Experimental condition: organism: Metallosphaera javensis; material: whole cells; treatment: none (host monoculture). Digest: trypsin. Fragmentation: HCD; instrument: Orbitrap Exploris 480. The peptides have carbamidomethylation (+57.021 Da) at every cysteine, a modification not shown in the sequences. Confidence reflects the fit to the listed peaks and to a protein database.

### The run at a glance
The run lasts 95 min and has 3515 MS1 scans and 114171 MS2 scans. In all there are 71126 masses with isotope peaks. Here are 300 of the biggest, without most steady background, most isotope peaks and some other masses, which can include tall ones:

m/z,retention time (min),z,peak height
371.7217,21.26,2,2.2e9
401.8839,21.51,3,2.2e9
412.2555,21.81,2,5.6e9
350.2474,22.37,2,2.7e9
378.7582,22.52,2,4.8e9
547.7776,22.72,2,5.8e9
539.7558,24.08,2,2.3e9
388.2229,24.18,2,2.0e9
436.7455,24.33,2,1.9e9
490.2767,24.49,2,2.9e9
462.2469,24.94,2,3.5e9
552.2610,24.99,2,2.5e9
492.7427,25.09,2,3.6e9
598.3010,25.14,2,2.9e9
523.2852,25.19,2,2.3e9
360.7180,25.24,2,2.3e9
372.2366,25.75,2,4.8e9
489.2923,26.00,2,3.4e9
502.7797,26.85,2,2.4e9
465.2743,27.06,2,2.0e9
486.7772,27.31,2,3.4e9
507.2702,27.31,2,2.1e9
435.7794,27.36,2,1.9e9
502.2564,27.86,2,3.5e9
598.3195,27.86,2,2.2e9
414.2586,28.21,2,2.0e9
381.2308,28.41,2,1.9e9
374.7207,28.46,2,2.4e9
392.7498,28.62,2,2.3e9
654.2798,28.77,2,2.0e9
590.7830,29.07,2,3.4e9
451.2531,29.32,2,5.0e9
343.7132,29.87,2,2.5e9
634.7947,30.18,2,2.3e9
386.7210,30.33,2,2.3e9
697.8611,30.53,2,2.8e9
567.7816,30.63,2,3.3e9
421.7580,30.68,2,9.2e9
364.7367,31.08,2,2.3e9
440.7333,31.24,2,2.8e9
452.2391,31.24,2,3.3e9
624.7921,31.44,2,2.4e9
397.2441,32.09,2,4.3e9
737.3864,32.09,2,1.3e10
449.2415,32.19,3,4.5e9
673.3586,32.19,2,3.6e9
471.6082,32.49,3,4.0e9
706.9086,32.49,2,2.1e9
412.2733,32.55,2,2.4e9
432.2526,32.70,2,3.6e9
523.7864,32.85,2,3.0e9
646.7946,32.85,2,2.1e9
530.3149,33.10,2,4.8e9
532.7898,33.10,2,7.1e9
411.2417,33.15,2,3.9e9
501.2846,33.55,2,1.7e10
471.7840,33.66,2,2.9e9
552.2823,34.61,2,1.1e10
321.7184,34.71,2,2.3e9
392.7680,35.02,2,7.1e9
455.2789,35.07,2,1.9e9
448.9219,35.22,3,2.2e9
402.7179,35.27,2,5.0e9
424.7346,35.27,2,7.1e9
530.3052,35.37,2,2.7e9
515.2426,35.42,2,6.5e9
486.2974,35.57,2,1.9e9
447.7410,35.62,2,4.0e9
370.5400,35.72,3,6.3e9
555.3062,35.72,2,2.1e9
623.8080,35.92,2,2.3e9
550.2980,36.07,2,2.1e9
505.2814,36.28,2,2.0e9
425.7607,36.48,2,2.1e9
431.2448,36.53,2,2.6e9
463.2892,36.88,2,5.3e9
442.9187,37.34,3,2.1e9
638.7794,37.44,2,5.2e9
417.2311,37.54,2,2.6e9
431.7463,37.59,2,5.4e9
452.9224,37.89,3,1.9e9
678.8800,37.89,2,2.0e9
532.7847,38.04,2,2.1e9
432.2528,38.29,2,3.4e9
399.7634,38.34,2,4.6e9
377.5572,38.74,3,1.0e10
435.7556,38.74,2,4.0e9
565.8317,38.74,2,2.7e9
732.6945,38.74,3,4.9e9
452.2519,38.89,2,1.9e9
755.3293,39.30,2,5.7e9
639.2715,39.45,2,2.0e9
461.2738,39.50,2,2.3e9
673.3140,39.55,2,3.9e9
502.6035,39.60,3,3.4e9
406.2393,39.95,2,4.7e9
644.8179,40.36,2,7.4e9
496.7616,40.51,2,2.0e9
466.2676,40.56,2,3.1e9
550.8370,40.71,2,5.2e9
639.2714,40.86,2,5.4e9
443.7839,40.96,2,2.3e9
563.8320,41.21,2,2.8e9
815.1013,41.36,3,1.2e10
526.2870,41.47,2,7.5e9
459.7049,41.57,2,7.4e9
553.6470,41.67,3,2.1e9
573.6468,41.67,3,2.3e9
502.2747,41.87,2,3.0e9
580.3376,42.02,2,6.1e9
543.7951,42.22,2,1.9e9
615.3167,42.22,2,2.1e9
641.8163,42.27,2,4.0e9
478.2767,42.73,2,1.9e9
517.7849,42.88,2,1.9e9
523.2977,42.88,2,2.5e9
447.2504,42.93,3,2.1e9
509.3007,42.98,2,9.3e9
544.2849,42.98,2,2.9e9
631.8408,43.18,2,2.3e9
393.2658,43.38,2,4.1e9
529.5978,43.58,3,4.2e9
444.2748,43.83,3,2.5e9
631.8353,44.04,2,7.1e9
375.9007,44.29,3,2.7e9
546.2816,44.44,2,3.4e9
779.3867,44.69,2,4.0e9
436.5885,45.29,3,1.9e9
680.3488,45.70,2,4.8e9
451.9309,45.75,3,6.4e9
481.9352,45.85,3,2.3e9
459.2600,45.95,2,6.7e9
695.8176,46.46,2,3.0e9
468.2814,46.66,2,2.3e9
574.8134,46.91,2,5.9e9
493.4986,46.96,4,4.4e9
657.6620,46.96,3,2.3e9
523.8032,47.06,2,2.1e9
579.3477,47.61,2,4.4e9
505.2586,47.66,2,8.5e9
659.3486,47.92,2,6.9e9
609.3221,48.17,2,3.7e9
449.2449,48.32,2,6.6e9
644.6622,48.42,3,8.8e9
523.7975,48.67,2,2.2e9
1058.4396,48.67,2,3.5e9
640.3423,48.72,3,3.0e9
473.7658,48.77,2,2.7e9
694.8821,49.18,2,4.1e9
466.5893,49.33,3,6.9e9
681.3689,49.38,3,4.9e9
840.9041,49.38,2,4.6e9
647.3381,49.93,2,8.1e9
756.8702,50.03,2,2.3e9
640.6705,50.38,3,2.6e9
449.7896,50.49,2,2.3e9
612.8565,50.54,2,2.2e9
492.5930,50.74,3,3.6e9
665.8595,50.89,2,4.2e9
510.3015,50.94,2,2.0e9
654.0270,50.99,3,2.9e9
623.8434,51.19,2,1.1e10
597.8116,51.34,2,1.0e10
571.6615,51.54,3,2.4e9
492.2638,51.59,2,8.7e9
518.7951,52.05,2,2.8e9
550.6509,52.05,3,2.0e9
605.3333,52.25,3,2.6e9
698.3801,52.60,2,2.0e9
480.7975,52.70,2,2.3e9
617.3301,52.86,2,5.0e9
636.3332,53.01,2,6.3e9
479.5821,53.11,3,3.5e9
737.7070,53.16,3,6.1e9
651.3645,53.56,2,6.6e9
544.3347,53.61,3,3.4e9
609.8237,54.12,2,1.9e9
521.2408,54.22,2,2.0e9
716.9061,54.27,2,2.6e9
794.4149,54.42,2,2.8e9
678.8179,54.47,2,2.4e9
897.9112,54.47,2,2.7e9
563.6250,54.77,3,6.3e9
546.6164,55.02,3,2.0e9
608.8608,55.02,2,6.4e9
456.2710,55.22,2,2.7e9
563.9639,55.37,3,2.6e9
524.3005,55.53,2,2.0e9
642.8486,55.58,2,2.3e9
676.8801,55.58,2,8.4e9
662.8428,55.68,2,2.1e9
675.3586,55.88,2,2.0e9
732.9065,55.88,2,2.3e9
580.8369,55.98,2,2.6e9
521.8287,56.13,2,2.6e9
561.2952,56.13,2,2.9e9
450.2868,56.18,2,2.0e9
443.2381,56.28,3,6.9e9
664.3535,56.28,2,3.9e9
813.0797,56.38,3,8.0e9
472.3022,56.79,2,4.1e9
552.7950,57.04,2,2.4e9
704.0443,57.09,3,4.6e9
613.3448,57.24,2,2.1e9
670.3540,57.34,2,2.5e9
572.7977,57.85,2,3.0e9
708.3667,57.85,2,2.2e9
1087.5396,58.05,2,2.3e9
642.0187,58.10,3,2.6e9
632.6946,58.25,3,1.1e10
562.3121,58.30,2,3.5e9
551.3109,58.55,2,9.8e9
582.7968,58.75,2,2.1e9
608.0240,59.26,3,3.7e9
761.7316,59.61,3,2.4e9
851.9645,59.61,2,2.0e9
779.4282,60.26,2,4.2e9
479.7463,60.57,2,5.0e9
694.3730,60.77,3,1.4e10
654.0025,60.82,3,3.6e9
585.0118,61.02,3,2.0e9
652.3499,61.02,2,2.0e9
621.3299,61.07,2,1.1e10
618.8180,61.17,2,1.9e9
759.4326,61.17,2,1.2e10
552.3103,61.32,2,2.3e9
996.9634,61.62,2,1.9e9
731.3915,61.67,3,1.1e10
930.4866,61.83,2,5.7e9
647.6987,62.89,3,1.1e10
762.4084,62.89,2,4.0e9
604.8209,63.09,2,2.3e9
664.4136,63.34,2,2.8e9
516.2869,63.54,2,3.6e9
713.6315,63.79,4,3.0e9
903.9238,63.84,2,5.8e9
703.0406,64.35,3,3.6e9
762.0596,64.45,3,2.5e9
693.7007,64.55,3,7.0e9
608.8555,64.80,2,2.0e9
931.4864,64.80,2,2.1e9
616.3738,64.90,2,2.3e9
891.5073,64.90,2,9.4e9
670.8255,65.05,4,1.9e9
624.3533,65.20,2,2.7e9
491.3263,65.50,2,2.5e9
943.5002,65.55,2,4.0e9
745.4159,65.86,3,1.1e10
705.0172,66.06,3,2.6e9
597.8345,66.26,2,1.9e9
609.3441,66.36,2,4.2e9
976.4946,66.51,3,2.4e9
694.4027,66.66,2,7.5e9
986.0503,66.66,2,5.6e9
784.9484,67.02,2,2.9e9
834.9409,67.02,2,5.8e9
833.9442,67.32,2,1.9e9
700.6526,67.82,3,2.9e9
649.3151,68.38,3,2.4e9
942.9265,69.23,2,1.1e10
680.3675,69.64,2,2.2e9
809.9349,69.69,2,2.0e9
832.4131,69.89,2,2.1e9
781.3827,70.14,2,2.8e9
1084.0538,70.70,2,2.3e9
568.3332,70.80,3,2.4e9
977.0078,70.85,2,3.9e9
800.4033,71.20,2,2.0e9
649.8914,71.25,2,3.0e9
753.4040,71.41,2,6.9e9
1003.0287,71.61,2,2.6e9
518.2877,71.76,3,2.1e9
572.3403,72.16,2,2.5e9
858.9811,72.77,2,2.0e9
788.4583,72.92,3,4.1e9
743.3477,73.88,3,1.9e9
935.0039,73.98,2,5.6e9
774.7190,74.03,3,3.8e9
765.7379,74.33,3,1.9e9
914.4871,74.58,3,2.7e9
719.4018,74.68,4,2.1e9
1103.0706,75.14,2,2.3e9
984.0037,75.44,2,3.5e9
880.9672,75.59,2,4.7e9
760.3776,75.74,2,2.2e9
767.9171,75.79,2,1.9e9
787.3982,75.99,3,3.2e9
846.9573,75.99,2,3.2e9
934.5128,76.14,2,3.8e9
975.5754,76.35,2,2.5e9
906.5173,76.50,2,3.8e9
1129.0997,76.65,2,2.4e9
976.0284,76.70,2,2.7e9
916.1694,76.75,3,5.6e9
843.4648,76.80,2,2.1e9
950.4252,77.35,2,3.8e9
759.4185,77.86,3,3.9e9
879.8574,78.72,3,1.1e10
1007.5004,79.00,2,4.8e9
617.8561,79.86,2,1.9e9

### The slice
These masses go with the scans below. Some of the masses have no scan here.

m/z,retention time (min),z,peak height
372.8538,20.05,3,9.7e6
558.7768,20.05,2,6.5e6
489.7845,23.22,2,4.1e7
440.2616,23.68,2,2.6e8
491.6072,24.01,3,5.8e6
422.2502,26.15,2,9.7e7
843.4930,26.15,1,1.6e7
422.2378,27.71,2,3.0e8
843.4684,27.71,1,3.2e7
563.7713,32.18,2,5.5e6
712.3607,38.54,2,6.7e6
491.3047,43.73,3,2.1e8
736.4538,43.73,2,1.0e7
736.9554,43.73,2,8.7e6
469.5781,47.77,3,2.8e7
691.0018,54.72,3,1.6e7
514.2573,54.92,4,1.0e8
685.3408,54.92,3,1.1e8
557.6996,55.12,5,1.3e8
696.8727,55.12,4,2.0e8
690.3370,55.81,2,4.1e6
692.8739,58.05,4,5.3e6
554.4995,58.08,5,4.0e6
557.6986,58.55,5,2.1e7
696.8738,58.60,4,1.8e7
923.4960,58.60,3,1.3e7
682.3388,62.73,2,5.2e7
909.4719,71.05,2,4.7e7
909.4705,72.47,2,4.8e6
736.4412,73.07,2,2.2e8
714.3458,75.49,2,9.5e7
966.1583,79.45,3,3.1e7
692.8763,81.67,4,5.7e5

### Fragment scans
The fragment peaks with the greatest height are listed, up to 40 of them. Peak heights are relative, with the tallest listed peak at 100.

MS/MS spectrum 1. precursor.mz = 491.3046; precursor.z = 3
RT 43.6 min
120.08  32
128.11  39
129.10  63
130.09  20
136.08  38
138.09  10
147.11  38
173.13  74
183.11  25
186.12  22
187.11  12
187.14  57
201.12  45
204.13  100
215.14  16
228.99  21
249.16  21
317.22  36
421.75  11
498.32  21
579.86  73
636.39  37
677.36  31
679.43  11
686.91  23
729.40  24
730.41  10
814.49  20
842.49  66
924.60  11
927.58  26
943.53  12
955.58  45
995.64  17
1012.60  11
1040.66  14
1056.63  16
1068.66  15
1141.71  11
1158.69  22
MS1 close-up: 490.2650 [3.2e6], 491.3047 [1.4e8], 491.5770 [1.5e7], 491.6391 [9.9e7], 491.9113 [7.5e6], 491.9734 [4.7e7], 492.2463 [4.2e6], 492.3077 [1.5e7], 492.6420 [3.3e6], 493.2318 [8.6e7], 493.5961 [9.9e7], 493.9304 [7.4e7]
Assigned peaks: y1 +K at 147.11 | y2 +G at 204.13 | y3 +I at 317.22 | y9 at 924.60 | y10 +A at 995.64 | y10^2 at 498.32 | y11 +Y at 1158.69 | y11^2 at 579.86 | y12^2 +I at 636.39 | y13^2 +T at 686.91 | b2 +VT at 201.12 | y1-H2O at 129.10 | y1-NH3 at 130.09 | y2-H2O at 186.12 | y2-NH3 at 187.11 | b2-H2O at 183.11 | a2 at 173.13 | internal TI-CO at 187.14 | internal TI at 215.14 | imm Y at 136.08
Peptide candidates:
1) VTIYAGRPAIIIGK, secure, 99%

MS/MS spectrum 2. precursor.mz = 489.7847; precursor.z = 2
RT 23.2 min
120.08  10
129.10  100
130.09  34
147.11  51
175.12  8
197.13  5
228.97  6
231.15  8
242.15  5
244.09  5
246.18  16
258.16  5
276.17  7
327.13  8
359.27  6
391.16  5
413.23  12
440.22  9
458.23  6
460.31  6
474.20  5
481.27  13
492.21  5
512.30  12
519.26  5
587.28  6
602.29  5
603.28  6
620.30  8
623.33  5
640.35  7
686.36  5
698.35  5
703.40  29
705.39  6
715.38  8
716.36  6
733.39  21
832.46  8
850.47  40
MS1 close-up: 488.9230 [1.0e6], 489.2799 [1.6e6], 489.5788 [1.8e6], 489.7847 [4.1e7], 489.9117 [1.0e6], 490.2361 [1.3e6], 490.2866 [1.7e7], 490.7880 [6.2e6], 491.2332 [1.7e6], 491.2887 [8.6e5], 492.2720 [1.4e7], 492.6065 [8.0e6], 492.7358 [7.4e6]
Assigned peaks: no assignments
Peptide candidates: no confident match

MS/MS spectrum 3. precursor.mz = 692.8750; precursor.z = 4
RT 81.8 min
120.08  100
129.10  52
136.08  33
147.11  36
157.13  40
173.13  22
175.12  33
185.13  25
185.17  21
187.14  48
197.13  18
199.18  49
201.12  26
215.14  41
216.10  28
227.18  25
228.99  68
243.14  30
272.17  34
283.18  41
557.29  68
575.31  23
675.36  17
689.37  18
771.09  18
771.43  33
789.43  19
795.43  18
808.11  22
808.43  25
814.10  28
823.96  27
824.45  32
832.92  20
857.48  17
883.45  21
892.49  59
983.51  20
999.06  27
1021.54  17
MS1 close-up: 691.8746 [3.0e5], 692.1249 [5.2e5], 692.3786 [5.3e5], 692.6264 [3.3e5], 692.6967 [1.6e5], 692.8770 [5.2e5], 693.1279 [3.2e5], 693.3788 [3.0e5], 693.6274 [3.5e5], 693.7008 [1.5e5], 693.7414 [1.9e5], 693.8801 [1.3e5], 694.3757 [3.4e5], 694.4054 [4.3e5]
Assigned peaks: y1 +R at 175.12 | y2 +P at 272.17 | y5 +PGM at 557.29 | y8 +VVH at 892.49 | y9 +E at 1021.54 | y10^2 +K at 575.31 | y12^2 +LD at 689.37 | y15^2 +GLV at 823.96 | y21^3 at 771.09 | y22^3 +E at 814.10 | b3 +GGT at 216.10 | b23^3 at 789.43 | y21^3 M+1 at 771.43
Peptide candidates:
1) GGTIEDSILVHGLVLDKEVVHPGMPR, probable, 90%

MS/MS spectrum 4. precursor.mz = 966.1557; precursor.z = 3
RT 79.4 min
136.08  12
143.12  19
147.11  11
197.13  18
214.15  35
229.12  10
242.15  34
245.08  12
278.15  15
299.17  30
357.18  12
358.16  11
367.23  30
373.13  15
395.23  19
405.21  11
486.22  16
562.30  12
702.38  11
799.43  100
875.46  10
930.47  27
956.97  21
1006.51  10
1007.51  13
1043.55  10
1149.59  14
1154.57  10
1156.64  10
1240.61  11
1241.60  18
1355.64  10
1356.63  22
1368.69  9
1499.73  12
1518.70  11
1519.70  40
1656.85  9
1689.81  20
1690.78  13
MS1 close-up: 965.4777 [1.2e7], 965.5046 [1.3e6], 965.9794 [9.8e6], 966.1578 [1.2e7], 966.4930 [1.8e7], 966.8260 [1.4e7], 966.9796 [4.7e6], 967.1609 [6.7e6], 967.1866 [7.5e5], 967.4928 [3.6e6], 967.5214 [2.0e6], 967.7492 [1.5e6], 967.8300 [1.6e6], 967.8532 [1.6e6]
Assigned peaks: no assignments
Peptide candidates: unassigned

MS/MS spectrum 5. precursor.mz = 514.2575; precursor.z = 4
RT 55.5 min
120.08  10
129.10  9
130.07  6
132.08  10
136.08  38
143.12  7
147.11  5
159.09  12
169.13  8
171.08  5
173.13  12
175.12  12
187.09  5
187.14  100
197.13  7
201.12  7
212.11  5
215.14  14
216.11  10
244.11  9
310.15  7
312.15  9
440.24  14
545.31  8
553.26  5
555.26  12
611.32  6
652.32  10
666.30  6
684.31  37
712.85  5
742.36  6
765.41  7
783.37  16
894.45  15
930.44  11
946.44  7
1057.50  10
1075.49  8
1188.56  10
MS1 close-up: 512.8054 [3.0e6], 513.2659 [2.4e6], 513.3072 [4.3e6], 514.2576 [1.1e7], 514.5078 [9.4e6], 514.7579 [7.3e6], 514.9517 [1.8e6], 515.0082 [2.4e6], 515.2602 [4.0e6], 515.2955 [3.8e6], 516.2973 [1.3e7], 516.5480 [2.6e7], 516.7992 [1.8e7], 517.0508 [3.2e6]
Assigned peaks: y1 +R at 175.12 | y3 +QH at 440.24 | y4 +D at 555.26 | y5 +E at 684.31 | y6 +V at 783.37 | y7 +Y at 946.44 | y8 +E at 1075.49 | y9 +I at 1188.56 | y11^2 +HV at 712.85 | b2 +TL at 215.14 | y3-NH3^2 at 212.11 | y5-H2O at 666.30 | b2-H2O at 197.13 | a2 at 187.14 | internal GW-CO at 216.11 | internal GW at 244.11 | internal TAH at 310.15 | imm Y at 136.08 | imm W at 159.09
Peptide candidates:
1) TLGWTAHVIEYVEDQHR, secure, 99%

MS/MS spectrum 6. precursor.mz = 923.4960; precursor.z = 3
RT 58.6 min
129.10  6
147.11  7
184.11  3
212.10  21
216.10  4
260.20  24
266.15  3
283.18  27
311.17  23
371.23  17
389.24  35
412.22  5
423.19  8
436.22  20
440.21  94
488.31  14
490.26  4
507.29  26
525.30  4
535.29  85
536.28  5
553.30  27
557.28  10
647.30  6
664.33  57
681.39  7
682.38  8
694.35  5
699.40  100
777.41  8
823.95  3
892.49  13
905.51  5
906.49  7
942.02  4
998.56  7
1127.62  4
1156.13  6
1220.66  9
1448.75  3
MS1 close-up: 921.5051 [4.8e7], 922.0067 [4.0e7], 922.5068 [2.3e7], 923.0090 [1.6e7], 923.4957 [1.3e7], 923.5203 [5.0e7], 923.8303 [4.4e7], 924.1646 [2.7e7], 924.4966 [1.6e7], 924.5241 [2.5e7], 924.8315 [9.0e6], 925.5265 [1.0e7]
Same neutral mass as scan 3, at another charge, but 23 min earlier. Shared peaks include that scan's b3, y5, y8 and y15^2.
Assigned peaks: y5 at 557.28 | y6 +H at 694.35 | y8 +VV at 892.49 | y15^2 at 823.95 | y17^2 +VH at 942.02 | y18^2 +L at 998.56 | y21^2 +DSI at 1156.13 | y22^2 +E at 1220.66 | b3 +GGT at 216.10 | b4-H2O at 311.17 | b5-H2O at 440.21
Peptide candidates:
1) GGTIEDSILVHGLVLDKEVVHPGMPR, probable, 90%

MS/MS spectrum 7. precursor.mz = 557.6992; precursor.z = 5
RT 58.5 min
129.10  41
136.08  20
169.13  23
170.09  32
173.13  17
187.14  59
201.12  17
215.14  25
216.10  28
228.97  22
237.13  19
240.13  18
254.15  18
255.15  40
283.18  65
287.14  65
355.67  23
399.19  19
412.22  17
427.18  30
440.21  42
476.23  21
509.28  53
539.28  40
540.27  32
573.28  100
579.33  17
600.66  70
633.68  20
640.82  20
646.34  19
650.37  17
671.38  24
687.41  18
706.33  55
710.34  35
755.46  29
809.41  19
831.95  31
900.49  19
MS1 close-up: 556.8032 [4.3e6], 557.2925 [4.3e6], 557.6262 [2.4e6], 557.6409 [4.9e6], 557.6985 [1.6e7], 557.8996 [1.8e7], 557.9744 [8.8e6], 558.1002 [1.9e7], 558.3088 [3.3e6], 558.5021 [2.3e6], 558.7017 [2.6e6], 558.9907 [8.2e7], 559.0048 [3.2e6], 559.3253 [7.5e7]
Against scan 3, the neutral mass is about 15.99 Da heavier. Shared peaks include scan 3's b3. Moved by the same mass, divided by the ion's charge: scan 3's y5 to 573.28, y15^2 to 831.95.
Assigned peaks: y4 at 476.23 | y5 +P at 573.28 | y5^2 at 287.14 | y6 +H at 710.34 | y6^2 at 355.67 | y7 +V at 809.41 | y11^2 at 640.82 | y15^2 at 831.95 | y16^2 +H at 900.49 | y16^3 at 600.66 | y17^3 +V at 633.68 | y18^3 +L at 671.38 | b3 +GGT at 216.10 | y2-NH3 at 255.15 | y5-CH4SO at 509.28 | y6-CH4SO at 646.34 | b5-H2O at 440.21 | internal SI-CO at 173.13 | internal TI-CO at 187.14 | internal SI at 201.12 | internal TI at 215.14 | internal VH at 237.13
Peptide candidates:
1) GGTIEDSILVHGLVLDKEVVHPGM[Oxidation]PR, probable, 90%

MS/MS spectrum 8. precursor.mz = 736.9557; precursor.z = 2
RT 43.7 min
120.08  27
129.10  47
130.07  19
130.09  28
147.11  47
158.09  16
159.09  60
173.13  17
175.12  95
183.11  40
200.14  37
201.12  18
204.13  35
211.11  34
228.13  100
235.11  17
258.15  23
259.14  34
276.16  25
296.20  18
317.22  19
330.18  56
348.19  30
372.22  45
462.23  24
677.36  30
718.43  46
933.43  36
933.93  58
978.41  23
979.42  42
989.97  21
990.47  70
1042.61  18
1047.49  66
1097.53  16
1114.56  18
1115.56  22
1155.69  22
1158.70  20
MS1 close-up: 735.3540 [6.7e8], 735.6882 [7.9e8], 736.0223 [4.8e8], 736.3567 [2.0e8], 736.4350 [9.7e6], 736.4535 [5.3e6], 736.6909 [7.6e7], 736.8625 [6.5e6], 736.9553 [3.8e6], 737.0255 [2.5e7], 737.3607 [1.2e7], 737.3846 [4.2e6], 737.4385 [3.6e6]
Assigned peaks: y1 +K at 147.11 | y2 +G at 204.13 | y3 +I at 317.22 | y11 at 1158.70 | b2 +VT at 201.12 | b10 at 1042.61 | b11 +I at 1155.69 | y1-H2O at 129.10 | y1-NH3 at 130.09 | b2-H2O at 183.11 | b3-H2O at 296.20 | a2 at 173.13
Peptide candidates:
1) VTIYAGRPAIIIGK selected as M+1, probable, 90%

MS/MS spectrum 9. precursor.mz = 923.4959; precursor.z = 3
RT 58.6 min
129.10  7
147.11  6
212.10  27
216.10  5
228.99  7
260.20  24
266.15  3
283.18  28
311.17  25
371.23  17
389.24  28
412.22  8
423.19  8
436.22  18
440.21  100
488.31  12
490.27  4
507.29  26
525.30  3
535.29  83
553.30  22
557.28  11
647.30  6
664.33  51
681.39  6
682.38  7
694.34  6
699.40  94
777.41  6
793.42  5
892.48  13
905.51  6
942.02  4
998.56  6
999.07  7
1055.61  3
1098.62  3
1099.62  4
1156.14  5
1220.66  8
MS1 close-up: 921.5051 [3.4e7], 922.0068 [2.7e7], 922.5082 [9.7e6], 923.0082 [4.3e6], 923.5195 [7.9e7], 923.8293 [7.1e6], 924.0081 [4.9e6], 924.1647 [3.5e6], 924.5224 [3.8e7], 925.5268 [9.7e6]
Same precursor as scan 6 and at about the same time. Shared peaks include scan 6's b3, y5, y6, y8, y17^2, y18^2, y21^2 and y22^2.
Assigned peaks: y5 at 557.28 | y6 +H at 694.34 | y7 +V at 793.42 | y8 +V at 892.48 | y17^2 at 942.02 | y18^2 +L at 998.56 | y20^2 +SI at 1098.62 | y21^2 +D at 1156.14 | y22^2 +E at 1220.66 | b3 +GGT at 216.10 | b4-H2O at 311.17 | b5-H2O at 440.21
Peptide candidates:
1) GGTIEDSILVHGLVLDKEVVHPGMPR, probable, 90%

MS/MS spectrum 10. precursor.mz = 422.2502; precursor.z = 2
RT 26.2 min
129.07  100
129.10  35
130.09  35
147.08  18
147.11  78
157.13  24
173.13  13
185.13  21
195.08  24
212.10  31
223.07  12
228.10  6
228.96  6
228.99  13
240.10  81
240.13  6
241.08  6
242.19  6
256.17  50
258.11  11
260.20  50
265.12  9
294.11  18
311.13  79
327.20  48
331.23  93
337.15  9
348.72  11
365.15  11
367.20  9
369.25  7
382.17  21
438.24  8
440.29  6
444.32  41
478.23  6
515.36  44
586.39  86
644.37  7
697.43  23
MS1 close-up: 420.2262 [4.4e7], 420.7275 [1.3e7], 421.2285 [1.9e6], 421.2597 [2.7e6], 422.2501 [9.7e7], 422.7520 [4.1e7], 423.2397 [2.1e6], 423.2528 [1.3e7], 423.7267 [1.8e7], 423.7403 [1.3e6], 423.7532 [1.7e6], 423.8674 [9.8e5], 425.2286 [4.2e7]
Assigned peaks: y1 +K at 147.11 | y2 +L at 260.20 | y3 +A at 331.23 | y4 +I at 444.32 | y5 +A at 515.36 | y6 +A at 586.39 | b2 +EQ at 258.11 | y1-H2O at 129.10 | y1-NH3 at 130.09 | y2-H2O at 242.19 | y7-NH3 at 697.43 | b2-H2O at 240.10 | b2-NH3 at 241.08 | b3-H2O at 311.13 | b4-H2O at 382.17 | internal AI-CO at 157.13 | internal AI at 185.13 | internal AAI at 256.17 | internal AAIA at 327.20 | internal AIAL at 369.25
Peptide candidates:
1) EQAAIALK, secure, 98%

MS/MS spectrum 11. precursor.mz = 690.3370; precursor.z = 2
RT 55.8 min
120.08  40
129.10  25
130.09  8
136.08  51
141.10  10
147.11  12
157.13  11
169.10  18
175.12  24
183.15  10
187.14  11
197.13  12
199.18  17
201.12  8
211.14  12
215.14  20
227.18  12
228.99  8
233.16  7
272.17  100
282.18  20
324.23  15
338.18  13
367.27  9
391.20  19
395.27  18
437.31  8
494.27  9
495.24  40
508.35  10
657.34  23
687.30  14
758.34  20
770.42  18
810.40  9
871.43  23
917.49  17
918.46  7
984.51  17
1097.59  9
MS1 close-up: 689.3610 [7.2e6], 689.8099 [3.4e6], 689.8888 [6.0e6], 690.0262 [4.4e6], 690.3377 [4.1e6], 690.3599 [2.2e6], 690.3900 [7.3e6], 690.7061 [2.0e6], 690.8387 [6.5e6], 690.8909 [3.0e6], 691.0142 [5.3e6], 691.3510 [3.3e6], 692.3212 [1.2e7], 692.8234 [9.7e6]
Assigned peaks: y1 +R at 175.12 | y4 +YGV at 494.27 | y5 +Y at 657.34 | y6 +L at 770.42 | y7 +F at 917.49 | b2 +IS at 201.12 | imm F at 120.08 | imm Y at 136.08
Peptide candidates:
1) ISDM[Oxidation]FLYYGVR, secure, 99%

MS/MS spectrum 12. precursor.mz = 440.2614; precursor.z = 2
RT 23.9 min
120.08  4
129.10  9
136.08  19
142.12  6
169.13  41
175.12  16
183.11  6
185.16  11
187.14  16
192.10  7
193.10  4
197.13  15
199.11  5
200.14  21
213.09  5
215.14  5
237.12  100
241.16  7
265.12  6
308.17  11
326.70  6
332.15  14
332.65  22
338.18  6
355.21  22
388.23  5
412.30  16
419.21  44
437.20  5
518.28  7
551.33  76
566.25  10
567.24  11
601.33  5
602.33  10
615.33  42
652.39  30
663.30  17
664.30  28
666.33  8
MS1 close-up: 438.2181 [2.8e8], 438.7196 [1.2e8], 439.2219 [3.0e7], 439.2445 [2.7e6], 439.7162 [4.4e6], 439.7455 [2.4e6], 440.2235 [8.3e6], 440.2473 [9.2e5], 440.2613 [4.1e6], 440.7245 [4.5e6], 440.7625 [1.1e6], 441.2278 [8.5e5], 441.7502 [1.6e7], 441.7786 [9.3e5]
Assigned peaks: y1 +R at 175.12 | y6 at 652.39 | y6^2 at 326.70 | a2 at 200.14
Peptide candidates:
1) NLGGHLIR, probable, 90%

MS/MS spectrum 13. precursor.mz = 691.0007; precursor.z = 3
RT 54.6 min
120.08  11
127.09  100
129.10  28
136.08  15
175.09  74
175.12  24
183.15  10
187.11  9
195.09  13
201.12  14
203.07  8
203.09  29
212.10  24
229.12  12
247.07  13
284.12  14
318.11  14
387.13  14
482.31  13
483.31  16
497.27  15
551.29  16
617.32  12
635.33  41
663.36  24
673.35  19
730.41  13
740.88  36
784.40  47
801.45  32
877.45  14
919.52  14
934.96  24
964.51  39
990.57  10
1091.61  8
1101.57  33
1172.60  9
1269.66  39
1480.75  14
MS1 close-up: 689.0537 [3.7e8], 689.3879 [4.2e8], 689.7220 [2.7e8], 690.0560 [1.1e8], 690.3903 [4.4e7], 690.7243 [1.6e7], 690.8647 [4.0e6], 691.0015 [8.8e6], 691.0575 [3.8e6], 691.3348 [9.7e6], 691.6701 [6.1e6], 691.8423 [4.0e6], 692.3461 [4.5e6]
Assigned peaks: y1 +R at 175.12 | y5 at 617.32 | y6 +L at 730.41 | y7 +A at 801.45 | y8 +Y at 964.51 | y9 +H at 1101.57 | y9^2 at 551.29 | y10 +A at 1172.60 | y11 +P at 1269.66 | y11^2 at 635.33 | y14^2 +AP[Oxidation]N at 784.40 | y16^2 +SV at 877.45 | y17^2 +D at 934.96 | b2 +AM at 203.09 | b3 +D at 318.11 | b4-H2O at 387.13 | a2 at 175.09 | internal SV at 187.11 | internal DS at 203.07 | internal NP at 212.10 | internal MD at 247.07 | imm Y at 136.08
Peptide candidates:
1) AMDSVAP[Oxidation]NPAHYALAELER, probable, 90%
2) AM[Oxidation]DSVAPNPAHYALAELER, outside chance, 10%
The site of the modification is ambiguous.

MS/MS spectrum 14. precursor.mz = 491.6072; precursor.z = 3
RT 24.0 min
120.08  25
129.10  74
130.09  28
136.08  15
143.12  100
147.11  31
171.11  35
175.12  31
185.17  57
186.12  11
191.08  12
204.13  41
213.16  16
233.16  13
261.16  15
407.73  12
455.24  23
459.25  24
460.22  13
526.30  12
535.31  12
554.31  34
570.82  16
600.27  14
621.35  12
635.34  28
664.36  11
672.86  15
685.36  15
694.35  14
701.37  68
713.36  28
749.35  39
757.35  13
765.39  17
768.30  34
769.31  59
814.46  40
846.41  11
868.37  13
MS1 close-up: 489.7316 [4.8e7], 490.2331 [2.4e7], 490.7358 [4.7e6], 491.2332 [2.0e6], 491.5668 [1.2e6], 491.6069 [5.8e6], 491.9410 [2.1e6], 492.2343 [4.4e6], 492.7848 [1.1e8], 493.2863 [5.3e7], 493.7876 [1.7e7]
Assigned peaks: y1 +K at 147.11 | y2 +G at 204.13 | b6 at 600.27 | b7 +L at 713.36 | b10^2 +K[Methyl]LT at 535.31 | b11^2 +A at 570.82 | b12^2 +E at 635.34 | y1-H2O at 129.10 | y1-NH3 at 130.09 | y2-H2O at 186.12 | b10-H2O^2 at 526.30 | a7 at 685.36
Peptide candidates:
1) RDAEGALK[Methyl]LTAEGK, outside chance, 35%

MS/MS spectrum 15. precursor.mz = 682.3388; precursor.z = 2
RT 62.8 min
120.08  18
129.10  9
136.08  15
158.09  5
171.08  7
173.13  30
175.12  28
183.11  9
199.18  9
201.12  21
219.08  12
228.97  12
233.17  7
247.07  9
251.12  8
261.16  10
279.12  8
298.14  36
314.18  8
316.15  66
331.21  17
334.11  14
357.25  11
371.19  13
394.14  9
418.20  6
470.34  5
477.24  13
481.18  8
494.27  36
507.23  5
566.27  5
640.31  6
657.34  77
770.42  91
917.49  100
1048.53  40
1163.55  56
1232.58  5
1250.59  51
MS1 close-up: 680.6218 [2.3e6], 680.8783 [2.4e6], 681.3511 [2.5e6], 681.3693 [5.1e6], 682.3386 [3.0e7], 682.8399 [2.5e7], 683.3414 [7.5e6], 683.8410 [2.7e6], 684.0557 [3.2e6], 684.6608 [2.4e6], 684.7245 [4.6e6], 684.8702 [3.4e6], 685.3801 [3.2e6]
Against scan 11, this peptide measures about 16.00 Da lighter. Shared peaks include scan 11's b2, y1, y4, y5, y6 and y7.
Assigned peaks: y1 +R at 175.12 | y3 +GV at 331.21 | y4 +Y at 494.27 | y5 +Y at 657.34 | y6 +L at 770.42 | y7 +F at 917.49 | y8 +M at 1048.53 | y9 +D at 1163.55 | y10 +S at 1250.59 | b2 +IS at 201.12 | b3 +D at 316.15 | y1-NH3 at 158.09 | y3-NH3 at 314.18 | y4-NH3 at 477.24 | y5-NH3 at 640.31 | y10-H2O at 1232.58 | b2-H2O at 183.11 | b3-H2O at 298.14 | a2 at 173.13 | internal DM-CO at 219.08 | internal FL-CO at 233.17 | internal DM at 247.07 | internal MF-CO at 251.12 | internal FL at 261.16 | internal MF at 279.12 | internal SDM at 334.11 | internal DMF at 394.14 | internal SDMF at 481.18 | internal DMFL at 507.23 | imm F at 120.08 | imm Y at 136.08
Peptide candidates:
1) ISDMFLYYGVR, secure, 99%

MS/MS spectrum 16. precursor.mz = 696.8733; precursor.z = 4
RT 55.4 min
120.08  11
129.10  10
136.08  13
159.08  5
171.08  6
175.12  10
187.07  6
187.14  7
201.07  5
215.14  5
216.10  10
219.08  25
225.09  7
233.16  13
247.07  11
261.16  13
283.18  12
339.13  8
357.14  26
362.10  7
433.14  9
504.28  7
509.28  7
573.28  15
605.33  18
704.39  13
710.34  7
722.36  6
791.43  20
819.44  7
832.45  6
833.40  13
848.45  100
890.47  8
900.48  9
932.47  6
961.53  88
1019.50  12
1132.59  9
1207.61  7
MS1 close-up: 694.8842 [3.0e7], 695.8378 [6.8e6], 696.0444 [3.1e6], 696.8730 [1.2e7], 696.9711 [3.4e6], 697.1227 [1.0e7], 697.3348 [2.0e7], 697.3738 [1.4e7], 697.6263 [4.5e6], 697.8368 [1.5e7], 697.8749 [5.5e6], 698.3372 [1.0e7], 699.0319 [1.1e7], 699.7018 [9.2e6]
Same neutral mass as scan 7, at another charge, but 3 min earlier. Recurring here: scan 7's b3, y5, y6 and y16^2.
Assigned peaks: y1 +R at 175.12 | y5 at 573.28 | y6 +H at 710.34 | y16^2 at 900.48 | y22^3 at 819.44 | b3 +GGT at 216.10 | y5-CH4SO at 509.28 | y9-H2O at 1019.50
Peptide candidates:
1) GGTIEDSILVHGLVLDKEVVHPGM[Oxidation]PR, uncertain, 60%

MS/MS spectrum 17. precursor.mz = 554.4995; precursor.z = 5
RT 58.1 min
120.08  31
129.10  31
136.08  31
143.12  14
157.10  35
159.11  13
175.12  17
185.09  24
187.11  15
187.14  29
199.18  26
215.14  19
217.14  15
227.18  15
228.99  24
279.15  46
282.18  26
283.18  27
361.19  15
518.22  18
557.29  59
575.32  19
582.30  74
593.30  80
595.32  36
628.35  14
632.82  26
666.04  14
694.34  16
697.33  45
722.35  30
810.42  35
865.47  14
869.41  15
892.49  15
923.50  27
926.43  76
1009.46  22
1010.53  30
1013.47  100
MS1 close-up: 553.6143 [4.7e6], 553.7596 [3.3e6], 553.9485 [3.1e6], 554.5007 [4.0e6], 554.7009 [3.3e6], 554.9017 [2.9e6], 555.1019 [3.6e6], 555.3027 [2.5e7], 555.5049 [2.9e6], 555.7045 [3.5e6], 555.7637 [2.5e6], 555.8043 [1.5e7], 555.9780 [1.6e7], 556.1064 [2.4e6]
Same neutral mass as scan 9, at another charge. Shared peaks include that scan's y5, y6 and y8.
Assigned peaks: y1 +R at 175.12 | y5 at 557.29 | y5^2 at 279.15 | y6 +H at 694.34 | y8 +VV at 892.49 | y10^2 +KE at 575.32 | y11^2 +D at 632.82 | y16^3 at 595.32 | y17^3 +V at 628.35 | y18^3 +L at 666.04 | b25^3 at 865.47 | precursor^3 at 923.50
Peptide candidates:
1) GGTIEDSILVHGLVLDKEVVHPGMPR, probable, 90%

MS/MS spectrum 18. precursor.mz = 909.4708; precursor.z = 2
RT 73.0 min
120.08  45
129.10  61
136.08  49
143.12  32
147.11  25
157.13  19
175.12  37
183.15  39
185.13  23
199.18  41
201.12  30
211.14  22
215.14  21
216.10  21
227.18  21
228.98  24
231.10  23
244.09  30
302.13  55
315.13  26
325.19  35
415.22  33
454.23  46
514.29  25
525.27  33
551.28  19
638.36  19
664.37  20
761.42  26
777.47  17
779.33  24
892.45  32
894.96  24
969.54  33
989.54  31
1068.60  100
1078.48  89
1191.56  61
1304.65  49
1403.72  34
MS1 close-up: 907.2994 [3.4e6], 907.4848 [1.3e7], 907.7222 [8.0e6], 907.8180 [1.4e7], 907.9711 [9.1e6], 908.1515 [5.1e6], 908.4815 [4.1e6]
Assigned peaks: y1 +R at 175.12 | y7 at 779.33 | y10 +GEI at 1078.48 | y11 +I at 1191.56 | y12 +I at 1304.65 | y13 +V at 1403.72 | b2 +TE at 231.10 | b3 +A at 302.13 | b4 +I at 415.22 | b5 +V at 514.29 | internal GGT at 216.10
Peptide candidates:
1) TEAIVIIGEIGGTMEER, secure, 99%

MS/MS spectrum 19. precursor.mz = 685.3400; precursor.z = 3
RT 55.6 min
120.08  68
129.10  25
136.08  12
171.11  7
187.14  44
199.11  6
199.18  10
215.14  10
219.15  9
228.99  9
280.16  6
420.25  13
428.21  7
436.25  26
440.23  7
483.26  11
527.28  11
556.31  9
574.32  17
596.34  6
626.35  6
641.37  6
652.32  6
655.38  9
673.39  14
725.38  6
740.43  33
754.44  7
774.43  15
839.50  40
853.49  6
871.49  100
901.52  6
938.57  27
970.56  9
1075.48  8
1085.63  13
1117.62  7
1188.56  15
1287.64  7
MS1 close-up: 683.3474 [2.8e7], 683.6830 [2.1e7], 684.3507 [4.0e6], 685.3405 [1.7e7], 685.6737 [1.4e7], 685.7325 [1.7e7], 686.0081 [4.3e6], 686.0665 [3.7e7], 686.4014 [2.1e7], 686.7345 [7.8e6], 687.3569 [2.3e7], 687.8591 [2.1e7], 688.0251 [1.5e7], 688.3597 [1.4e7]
The same neutral mass as scan 5, at another charge and at about the same time. Recurring here: that scan's b2, y3, y8 and y9.
Assigned peaks: y3 +QHR at 440.23 | y8 at 1075.48 | y9 +I at 1188.56 | y10 +V at 1287.64 | b2 +TL at 215.14 | a2 at 187.14 | imm Y at 136.08
Peptide candidates:
1) TLGWTAHVIEYVEDQHR, probable, 90%

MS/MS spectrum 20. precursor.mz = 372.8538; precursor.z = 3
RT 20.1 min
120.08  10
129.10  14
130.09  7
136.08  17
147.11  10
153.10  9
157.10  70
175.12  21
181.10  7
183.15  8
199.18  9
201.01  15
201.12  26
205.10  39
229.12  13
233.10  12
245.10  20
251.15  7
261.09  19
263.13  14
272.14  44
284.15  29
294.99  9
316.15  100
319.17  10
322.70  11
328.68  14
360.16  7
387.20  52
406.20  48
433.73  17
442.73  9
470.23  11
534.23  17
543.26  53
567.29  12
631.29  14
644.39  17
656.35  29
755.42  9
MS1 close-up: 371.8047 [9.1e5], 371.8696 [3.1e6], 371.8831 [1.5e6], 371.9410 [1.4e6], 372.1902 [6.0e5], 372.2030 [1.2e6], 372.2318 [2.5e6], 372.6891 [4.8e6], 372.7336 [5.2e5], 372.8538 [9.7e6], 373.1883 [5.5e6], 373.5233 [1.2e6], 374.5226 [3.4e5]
Assigned peaks: y1 +R at 175.12 | y3 +GS at 319.17 | y4 +S at 406.20 | y5 +H at 543.26 | y5^2 at 272.14 | y6 +I at 656.35 | y6^2 at 328.68 | y7 +V at 755.42 | y8^2 +E at 442.73 | b2 +TM at 233.10 | y5-H2O^2 at 263.13 | y8-H2O^2 at 433.73 | a2 at 205.10 | internal MEV at 360.16
Peptide candidates:
1) TMEVIHSGSR, secure, 99%

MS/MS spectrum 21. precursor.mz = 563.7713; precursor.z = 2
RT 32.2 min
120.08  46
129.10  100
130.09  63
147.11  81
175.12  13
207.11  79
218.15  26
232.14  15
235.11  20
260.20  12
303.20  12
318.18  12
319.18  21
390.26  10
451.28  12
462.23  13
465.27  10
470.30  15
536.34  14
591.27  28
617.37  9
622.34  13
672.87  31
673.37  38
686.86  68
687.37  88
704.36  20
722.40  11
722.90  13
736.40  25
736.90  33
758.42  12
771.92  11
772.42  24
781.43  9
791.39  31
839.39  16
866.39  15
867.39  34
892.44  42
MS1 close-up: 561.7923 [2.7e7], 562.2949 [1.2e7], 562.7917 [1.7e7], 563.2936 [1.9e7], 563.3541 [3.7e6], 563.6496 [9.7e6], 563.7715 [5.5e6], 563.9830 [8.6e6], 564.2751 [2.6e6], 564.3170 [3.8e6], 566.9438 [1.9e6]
Assigned peaks: y1 +R at 175.12 | y4 +EAS at 462.23 | y5 +E at 591.27 | y6 +L at 704.36 | y7 +S at 791.39 | y8 +T at 892.44 | b2 +SF at 235.11 | a2 at 207.11 | imm F at 120.08
Peptide candidates:
1) SFTSLEEASR, secure, 99%

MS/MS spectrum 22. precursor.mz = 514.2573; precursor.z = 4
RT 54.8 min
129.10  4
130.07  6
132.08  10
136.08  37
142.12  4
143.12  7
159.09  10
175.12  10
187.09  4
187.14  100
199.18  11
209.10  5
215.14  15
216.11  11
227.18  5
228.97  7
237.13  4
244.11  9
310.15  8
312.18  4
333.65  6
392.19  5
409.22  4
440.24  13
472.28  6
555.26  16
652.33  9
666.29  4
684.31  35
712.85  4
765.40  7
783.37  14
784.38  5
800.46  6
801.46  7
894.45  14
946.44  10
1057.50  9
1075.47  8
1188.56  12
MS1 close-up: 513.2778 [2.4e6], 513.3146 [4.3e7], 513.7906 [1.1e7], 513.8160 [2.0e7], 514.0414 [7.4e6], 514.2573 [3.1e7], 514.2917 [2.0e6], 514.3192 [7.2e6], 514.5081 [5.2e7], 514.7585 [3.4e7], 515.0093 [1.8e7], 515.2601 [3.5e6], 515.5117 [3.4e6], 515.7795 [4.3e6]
The same precursor as scan 5. The peaks in common include scan 5's y3, y4, y5, y6, y7, y8, y9 and y11^2.
Assigned peaks: y1 +R at 175.12 | y2 +H at 312.18 | y3 +Q at 440.24 | y4 +D at 555.26 | y5 +E at 684.31 | y6 +V at 783.37 | y6^2 at 392.19 | y7 +Y at 946.44 | y8 +E at 1075.47 | y9 +I at 1188.56 | y11^2 +HV at 712.85 | b2 +TL at 215.14 | y5-H2O at 666.29 | y5-H2O^2 at 333.65 | a2 at 187.14 | internal AH at 209.10 | internal GW-CO at 216.11 | internal HV at 237.13 | internal GW at 244.11 | internal TAH at 310.15 | internal TAHV at 409.22 | imm Y at 136.08 | imm W at 159.09
Peptide candidates:
1) TLGWTAHVIEYVEDQHR, secure, 99%

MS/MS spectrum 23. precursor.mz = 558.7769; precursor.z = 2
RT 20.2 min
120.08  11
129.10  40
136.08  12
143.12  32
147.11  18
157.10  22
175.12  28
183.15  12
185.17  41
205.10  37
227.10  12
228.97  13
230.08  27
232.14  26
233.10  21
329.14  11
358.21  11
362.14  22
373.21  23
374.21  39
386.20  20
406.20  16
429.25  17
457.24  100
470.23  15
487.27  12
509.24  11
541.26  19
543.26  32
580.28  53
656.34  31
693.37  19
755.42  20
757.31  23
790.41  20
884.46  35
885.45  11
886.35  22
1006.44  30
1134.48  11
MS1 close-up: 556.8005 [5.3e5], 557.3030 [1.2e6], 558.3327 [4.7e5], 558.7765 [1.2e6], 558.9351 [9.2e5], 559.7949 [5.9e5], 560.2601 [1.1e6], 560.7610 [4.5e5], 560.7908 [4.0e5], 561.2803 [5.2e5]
The same neutral mass as scan 20, at another charge and at about the same time. Shared peaks include scan 20's b2, y1, y4, y5, y6 and y7.
Assigned peaks: y1 +R at 175.12 | y4 +SGS at 406.20 | y5 +H at 543.26 | y6 +I at 656.34 | y7 +V at 755.42 | y8 +E at 884.46 | b2 +TM at 233.10 | b3 +E at 362.14 | a2 at 205.10
Peptide candidates:
1) TMEVIHSGSR, secure, 99%

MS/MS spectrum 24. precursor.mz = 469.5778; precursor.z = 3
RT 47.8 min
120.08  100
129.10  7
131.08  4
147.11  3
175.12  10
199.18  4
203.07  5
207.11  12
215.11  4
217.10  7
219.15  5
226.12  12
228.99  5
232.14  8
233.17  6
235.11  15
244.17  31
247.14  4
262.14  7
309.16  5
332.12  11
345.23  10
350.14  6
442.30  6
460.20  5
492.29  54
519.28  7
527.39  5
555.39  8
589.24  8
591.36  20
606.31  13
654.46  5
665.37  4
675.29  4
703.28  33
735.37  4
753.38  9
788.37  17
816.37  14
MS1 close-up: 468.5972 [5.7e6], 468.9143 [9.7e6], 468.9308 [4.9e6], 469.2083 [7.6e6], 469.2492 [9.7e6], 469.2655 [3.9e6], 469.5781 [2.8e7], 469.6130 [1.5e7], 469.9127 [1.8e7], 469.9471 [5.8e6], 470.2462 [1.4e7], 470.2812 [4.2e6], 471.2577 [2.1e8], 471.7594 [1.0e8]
Assigned peaks: y1 +R at 175.12 | y2 +G at 232.14 | y3 +L at 345.23 | y4 +F at 492.29 | y5 +V at 591.36 | b4 at 460.20 | b5 +E at 589.24 | b6 +N at 703.28 | b7 +L at 816.37 | y2-NH3 at 215.11 | a6 at 675.29 | a7 at 788.37 | internal VF-CO at 219.15 | internal VF at 247.14 | imm F at 120.08
Peptide candidates:
1) GRDMENLVFLGR, secure, 99%
Further peaks fit a co-eluting peptide: KLSIIVFSGTVDK (3+), giving y1 at 147.11 | y2 at 262.14 | b4 at 442.30 | y5 at 519.28 | b5 at 555.39 | y6 at 606.31 | b6 at 654.46 | y7 at 753.38

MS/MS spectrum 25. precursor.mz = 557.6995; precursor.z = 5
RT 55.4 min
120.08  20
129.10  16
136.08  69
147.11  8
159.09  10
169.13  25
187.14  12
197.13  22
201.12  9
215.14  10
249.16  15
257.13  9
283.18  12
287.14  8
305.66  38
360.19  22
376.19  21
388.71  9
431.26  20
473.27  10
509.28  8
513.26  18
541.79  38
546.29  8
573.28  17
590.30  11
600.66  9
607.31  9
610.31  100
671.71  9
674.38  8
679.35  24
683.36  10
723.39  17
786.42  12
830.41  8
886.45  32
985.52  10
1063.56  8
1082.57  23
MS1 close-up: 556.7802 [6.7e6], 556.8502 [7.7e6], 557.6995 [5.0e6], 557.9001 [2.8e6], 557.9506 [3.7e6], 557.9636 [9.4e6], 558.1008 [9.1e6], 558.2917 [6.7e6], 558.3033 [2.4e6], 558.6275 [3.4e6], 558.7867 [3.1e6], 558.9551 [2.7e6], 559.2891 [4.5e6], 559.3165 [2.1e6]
The same precursor as scan 7, but 3 min earlier. Recurring here: that scan's y5, y5^2 and y16^3.
Assigned peaks: y5 at 573.28 | y5^2 at 287.14 | y16^3 at 600.66 | b9 at 886.45 | b10 +V at 985.52 | b12^2 +HG at 590.30 | y5-CH4SO at 509.28
Peptide candidates:
1) GGTIEDSILVHGLVLDKEVVHPGM[Oxidation]PR, uncertain, 60%

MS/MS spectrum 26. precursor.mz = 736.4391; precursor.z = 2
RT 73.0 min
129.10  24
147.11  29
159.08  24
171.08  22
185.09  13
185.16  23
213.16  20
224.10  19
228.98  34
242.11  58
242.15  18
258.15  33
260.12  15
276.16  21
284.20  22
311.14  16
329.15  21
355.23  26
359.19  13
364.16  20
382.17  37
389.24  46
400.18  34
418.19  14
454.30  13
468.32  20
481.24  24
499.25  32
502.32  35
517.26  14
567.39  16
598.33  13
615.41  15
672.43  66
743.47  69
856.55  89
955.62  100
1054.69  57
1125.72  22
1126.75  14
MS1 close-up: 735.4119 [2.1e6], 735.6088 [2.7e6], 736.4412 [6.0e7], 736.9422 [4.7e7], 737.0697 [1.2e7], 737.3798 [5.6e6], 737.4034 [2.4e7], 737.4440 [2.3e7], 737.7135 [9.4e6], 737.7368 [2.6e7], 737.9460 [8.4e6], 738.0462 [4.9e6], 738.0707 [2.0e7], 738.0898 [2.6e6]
Assigned peaks: y1 +K at 147.11 | y2 +E at 276.16 | y3 +L at 389.24 | y4 +L at 502.32 | y5 +L at 615.41 | y6 +G at 672.43 | y7 +A at 743.47 | y8 +L at 856.55 | y9 +V at 955.62 | y10 +V at 1054.69 | y11 +A at 1125.72 | b2 +GT at 159.08 | b3 +T at 260.12 | b5 +SA at 418.19 | b6 +V at 517.26 | y1-H2O at 129.10 | y2-H2O at 258.15 | b3-H2O at 242.11 | b4-H2O at 329.15 | b5-H2O at 400.18 | b6-H2O at 499.25 | internal VL-CO at 185.16 | internal VL at 213.16 | internal LAG at 242.15 | internal VLA at 284.20 | internal LAGL at 355.23 | internal TSAV at 359.19
Peptide candidates:
1) GTTSAVVLAGLLLEK, secure, 99%

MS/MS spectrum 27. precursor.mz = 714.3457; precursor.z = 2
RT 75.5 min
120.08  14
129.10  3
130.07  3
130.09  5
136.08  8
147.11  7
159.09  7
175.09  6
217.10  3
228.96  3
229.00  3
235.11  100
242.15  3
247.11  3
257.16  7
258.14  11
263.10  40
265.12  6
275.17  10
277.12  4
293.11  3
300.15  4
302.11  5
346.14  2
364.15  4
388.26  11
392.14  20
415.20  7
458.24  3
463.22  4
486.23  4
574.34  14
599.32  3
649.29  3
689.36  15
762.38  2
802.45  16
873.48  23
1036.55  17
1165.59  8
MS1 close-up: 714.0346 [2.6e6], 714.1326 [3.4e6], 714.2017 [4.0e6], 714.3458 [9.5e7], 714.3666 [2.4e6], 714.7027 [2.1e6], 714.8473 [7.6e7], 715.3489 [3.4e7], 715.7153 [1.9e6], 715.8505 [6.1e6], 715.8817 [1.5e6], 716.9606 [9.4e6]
Assigned peaks: y1 +K at 147.11 | y2 +Q at 275.17 | y3 +L at 388.26 | y4 +W at 574.34 | y5 +D at 689.36 | y6 +L at 802.45 | y7 +A at 873.48 | y8 +Y at 1036.55 | y9 +E at 1165.59 | b2 +DF at 263.10 | b3 +E at 392.14 | y1-H2O at 129.10 | y1-NH3 at 130.09 | y2-H2O at 257.16 | y2-NH3 at 258.14 | a2 at 235.11 | a3 at 364.15 | internal LQ at 242.15 | internal EY-CO at 265.12 | internal FE at 277.12 | internal EY at 293.11 | internal ALD at 300.15 | internal DW at 302.11 | internal LDW at 415.20 | internal YALD at 463.22 | internal ALDW at 486.23 | imm F at 120.08 | imm Y at 136.08 | imm W at 159.09
Peptide candidates:
1) DFEYALDWLQK, secure, 99%

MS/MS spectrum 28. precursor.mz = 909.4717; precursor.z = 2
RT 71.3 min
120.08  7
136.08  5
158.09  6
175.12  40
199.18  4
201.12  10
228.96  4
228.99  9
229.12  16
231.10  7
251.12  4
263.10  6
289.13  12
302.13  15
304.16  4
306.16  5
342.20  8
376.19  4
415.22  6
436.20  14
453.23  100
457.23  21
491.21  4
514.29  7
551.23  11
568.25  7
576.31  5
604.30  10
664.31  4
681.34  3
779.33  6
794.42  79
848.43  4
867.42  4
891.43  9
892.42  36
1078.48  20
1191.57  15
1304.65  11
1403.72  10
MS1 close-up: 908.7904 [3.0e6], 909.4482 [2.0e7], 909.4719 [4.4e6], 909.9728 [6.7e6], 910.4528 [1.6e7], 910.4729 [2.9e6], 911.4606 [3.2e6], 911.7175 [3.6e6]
The same precursor as scan 18, but 2 min earlier. Shared peaks include scan 18's b4, b5, y1, y7, y10, y11, y12 and y13.
Assigned peaks: y1 +R at 175.12 | y2 +E at 304.16 | y7 at 779.33 | y8 +I at 892.42 | y10 +GE at 1078.48 | y11 +I at 1191.57 | y12 +I at 1304.65 | y13 +V at 1403.72 | y15^2 +AI at 794.42 | b2 +TE at 231.10 | b3 +A at 302.13 | b4 +I at 415.22 | b5 +V at 514.29 | y1-NH3 at 158.09
Peptide candidates:
1) TEAIVIIGEIGGTMEER, secure, 99%

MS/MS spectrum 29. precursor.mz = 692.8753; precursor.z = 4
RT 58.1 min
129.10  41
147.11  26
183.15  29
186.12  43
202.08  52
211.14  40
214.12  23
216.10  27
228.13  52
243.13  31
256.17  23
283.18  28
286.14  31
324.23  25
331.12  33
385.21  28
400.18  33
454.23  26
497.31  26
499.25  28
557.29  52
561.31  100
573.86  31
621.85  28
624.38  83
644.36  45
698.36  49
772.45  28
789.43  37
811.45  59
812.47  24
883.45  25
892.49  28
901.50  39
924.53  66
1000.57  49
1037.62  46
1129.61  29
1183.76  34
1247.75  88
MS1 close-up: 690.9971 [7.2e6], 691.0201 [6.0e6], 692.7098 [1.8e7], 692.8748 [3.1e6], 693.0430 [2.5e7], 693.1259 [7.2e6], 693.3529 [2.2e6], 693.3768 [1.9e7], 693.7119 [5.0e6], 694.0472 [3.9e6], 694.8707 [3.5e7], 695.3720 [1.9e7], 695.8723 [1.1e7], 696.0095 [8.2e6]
The same precursor as scan 3, but 24 min earlier. The peaks in common include scan 3's b3, b23^3, y5 and y8.
Assigned peaks: y5 at 557.29 | y8 +VVH at 892.49 | b3 +GGT at 216.10 | b23^3 at 789.43
Peptide candidates:
1) GGTIEDSILVHGLVLDKEVVHPGMPR, uncertain, 60%

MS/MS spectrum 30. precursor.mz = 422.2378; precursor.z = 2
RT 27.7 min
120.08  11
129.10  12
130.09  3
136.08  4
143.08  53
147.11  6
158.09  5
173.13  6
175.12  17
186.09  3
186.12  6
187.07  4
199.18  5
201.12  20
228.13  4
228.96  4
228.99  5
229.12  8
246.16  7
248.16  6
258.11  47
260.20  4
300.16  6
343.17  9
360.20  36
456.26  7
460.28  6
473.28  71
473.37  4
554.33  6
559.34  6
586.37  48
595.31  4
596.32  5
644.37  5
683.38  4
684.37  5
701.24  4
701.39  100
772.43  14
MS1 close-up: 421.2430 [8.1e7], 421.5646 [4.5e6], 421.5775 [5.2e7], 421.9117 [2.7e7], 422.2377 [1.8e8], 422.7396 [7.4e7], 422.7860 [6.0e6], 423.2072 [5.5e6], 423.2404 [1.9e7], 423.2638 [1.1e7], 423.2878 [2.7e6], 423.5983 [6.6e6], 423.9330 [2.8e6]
Assigned peaks: y1 +R at 175.12 | y2 +A at 246.16 | y3 +N at 360.20 | y4 +L at 473.28 | y5 +L at 586.37 | y6 +D at 701.39 | y7 +A at 772.43 | b2 +AA at 143.08 | b3 +D at 258.11 | y1-NH3 at 158.09 | y4-NH3 at 456.26 | y6-H2O at 683.38 | y6-NH3 at 684.37 | internal NA at 186.09 | internal AD at 187.07 | internal LN at 228.13 | internal ADL at 300.16
Peptide candidates:
1) AADLLNAR, secure, 99%

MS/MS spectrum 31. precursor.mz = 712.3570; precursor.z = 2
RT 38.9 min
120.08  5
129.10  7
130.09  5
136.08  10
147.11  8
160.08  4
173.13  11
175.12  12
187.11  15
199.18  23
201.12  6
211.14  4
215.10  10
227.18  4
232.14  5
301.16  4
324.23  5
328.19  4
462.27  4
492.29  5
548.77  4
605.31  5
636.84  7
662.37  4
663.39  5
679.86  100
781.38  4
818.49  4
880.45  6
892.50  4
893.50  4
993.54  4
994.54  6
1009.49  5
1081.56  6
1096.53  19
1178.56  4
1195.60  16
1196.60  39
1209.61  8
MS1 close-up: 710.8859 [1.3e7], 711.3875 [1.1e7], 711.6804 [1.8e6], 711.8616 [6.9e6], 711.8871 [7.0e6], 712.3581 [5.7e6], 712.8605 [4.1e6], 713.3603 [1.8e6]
Assigned peaks: y1 +R at 175.12 | y2 +G at 232.14 | y4 +FL at 492.29 | y7 +NLV at 818.49 | a3 at 301.16 | precursor-CH4SO^2 at 679.86 | imm F at 120.08
Peptide candidates:
1) GRDM[Oxidation]ENLVFLGR selected as M+1, favoured, 70%

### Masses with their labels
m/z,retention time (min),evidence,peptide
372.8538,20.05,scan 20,TMEVIHSGSR
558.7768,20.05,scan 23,TMEVIHSGSR
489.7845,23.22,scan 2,unknown
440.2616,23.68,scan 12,NLGGHLIR
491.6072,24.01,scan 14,RDAEGALK[Methyl]LTAEGK (only a guess)
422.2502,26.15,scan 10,EQAAIALK
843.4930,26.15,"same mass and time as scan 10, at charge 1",EQAAIALK
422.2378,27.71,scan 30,AADLLNAR
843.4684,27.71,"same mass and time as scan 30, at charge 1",AADLLNAR
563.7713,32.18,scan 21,SFTSLEEASR
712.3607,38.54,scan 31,GRDM[Oxidation]ENLVFLGR selected as M+1 (uncertain)
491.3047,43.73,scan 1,VTIYAGRPAIIIGK
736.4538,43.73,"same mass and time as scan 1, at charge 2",VTIYAGRPAIIIGK
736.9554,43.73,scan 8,VTIYAGRPAIIIGK selected as M+1
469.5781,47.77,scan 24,GRDMENLVFLGR
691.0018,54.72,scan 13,AMDSVAP[Oxidation]NPAHYALAELER (site uncertain)
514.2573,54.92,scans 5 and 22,TLGWTAHVIEYVEDQHR
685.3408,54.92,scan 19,TLGWTAHVIEYVEDQHR
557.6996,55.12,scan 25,GGTIEDSILVHGLVLDKEVVHPGM[Oxidation]PR (uncertain)
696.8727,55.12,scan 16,GGTIEDSILVHGLVLDKEVVHPGM[Oxidation]PR (uncertain)
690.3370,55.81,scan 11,ISDM[Oxidation]FLYYGVR
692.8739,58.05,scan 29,GGTIEDSILVHGLVLDKEVVHPGMPR (uncertain)
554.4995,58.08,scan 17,GGTIEDSILVHGLVLDKEVVHPGMPR
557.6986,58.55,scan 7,GGTIEDSILVHGLVLDKEVVHPGM[Oxidation]PR
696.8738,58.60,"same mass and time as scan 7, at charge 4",GGTIEDSILVHGLVLDKEVVHPGM[Oxidation]PR
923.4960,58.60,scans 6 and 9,GGTIEDSILVHGLVLDKEVVHPGMPR
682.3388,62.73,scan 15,ISDMFLYYGVR
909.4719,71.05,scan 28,TEAIVIIGEIGGTMEER
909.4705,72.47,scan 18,TEAIVIIGEIGGTMEER
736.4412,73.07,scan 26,GTTSAVVLAGLLLEK
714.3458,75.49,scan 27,DFEYALDWLQK
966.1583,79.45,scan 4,unknown
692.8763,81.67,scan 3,GGTIEDSILVHGLVLDKEVVHPGMPR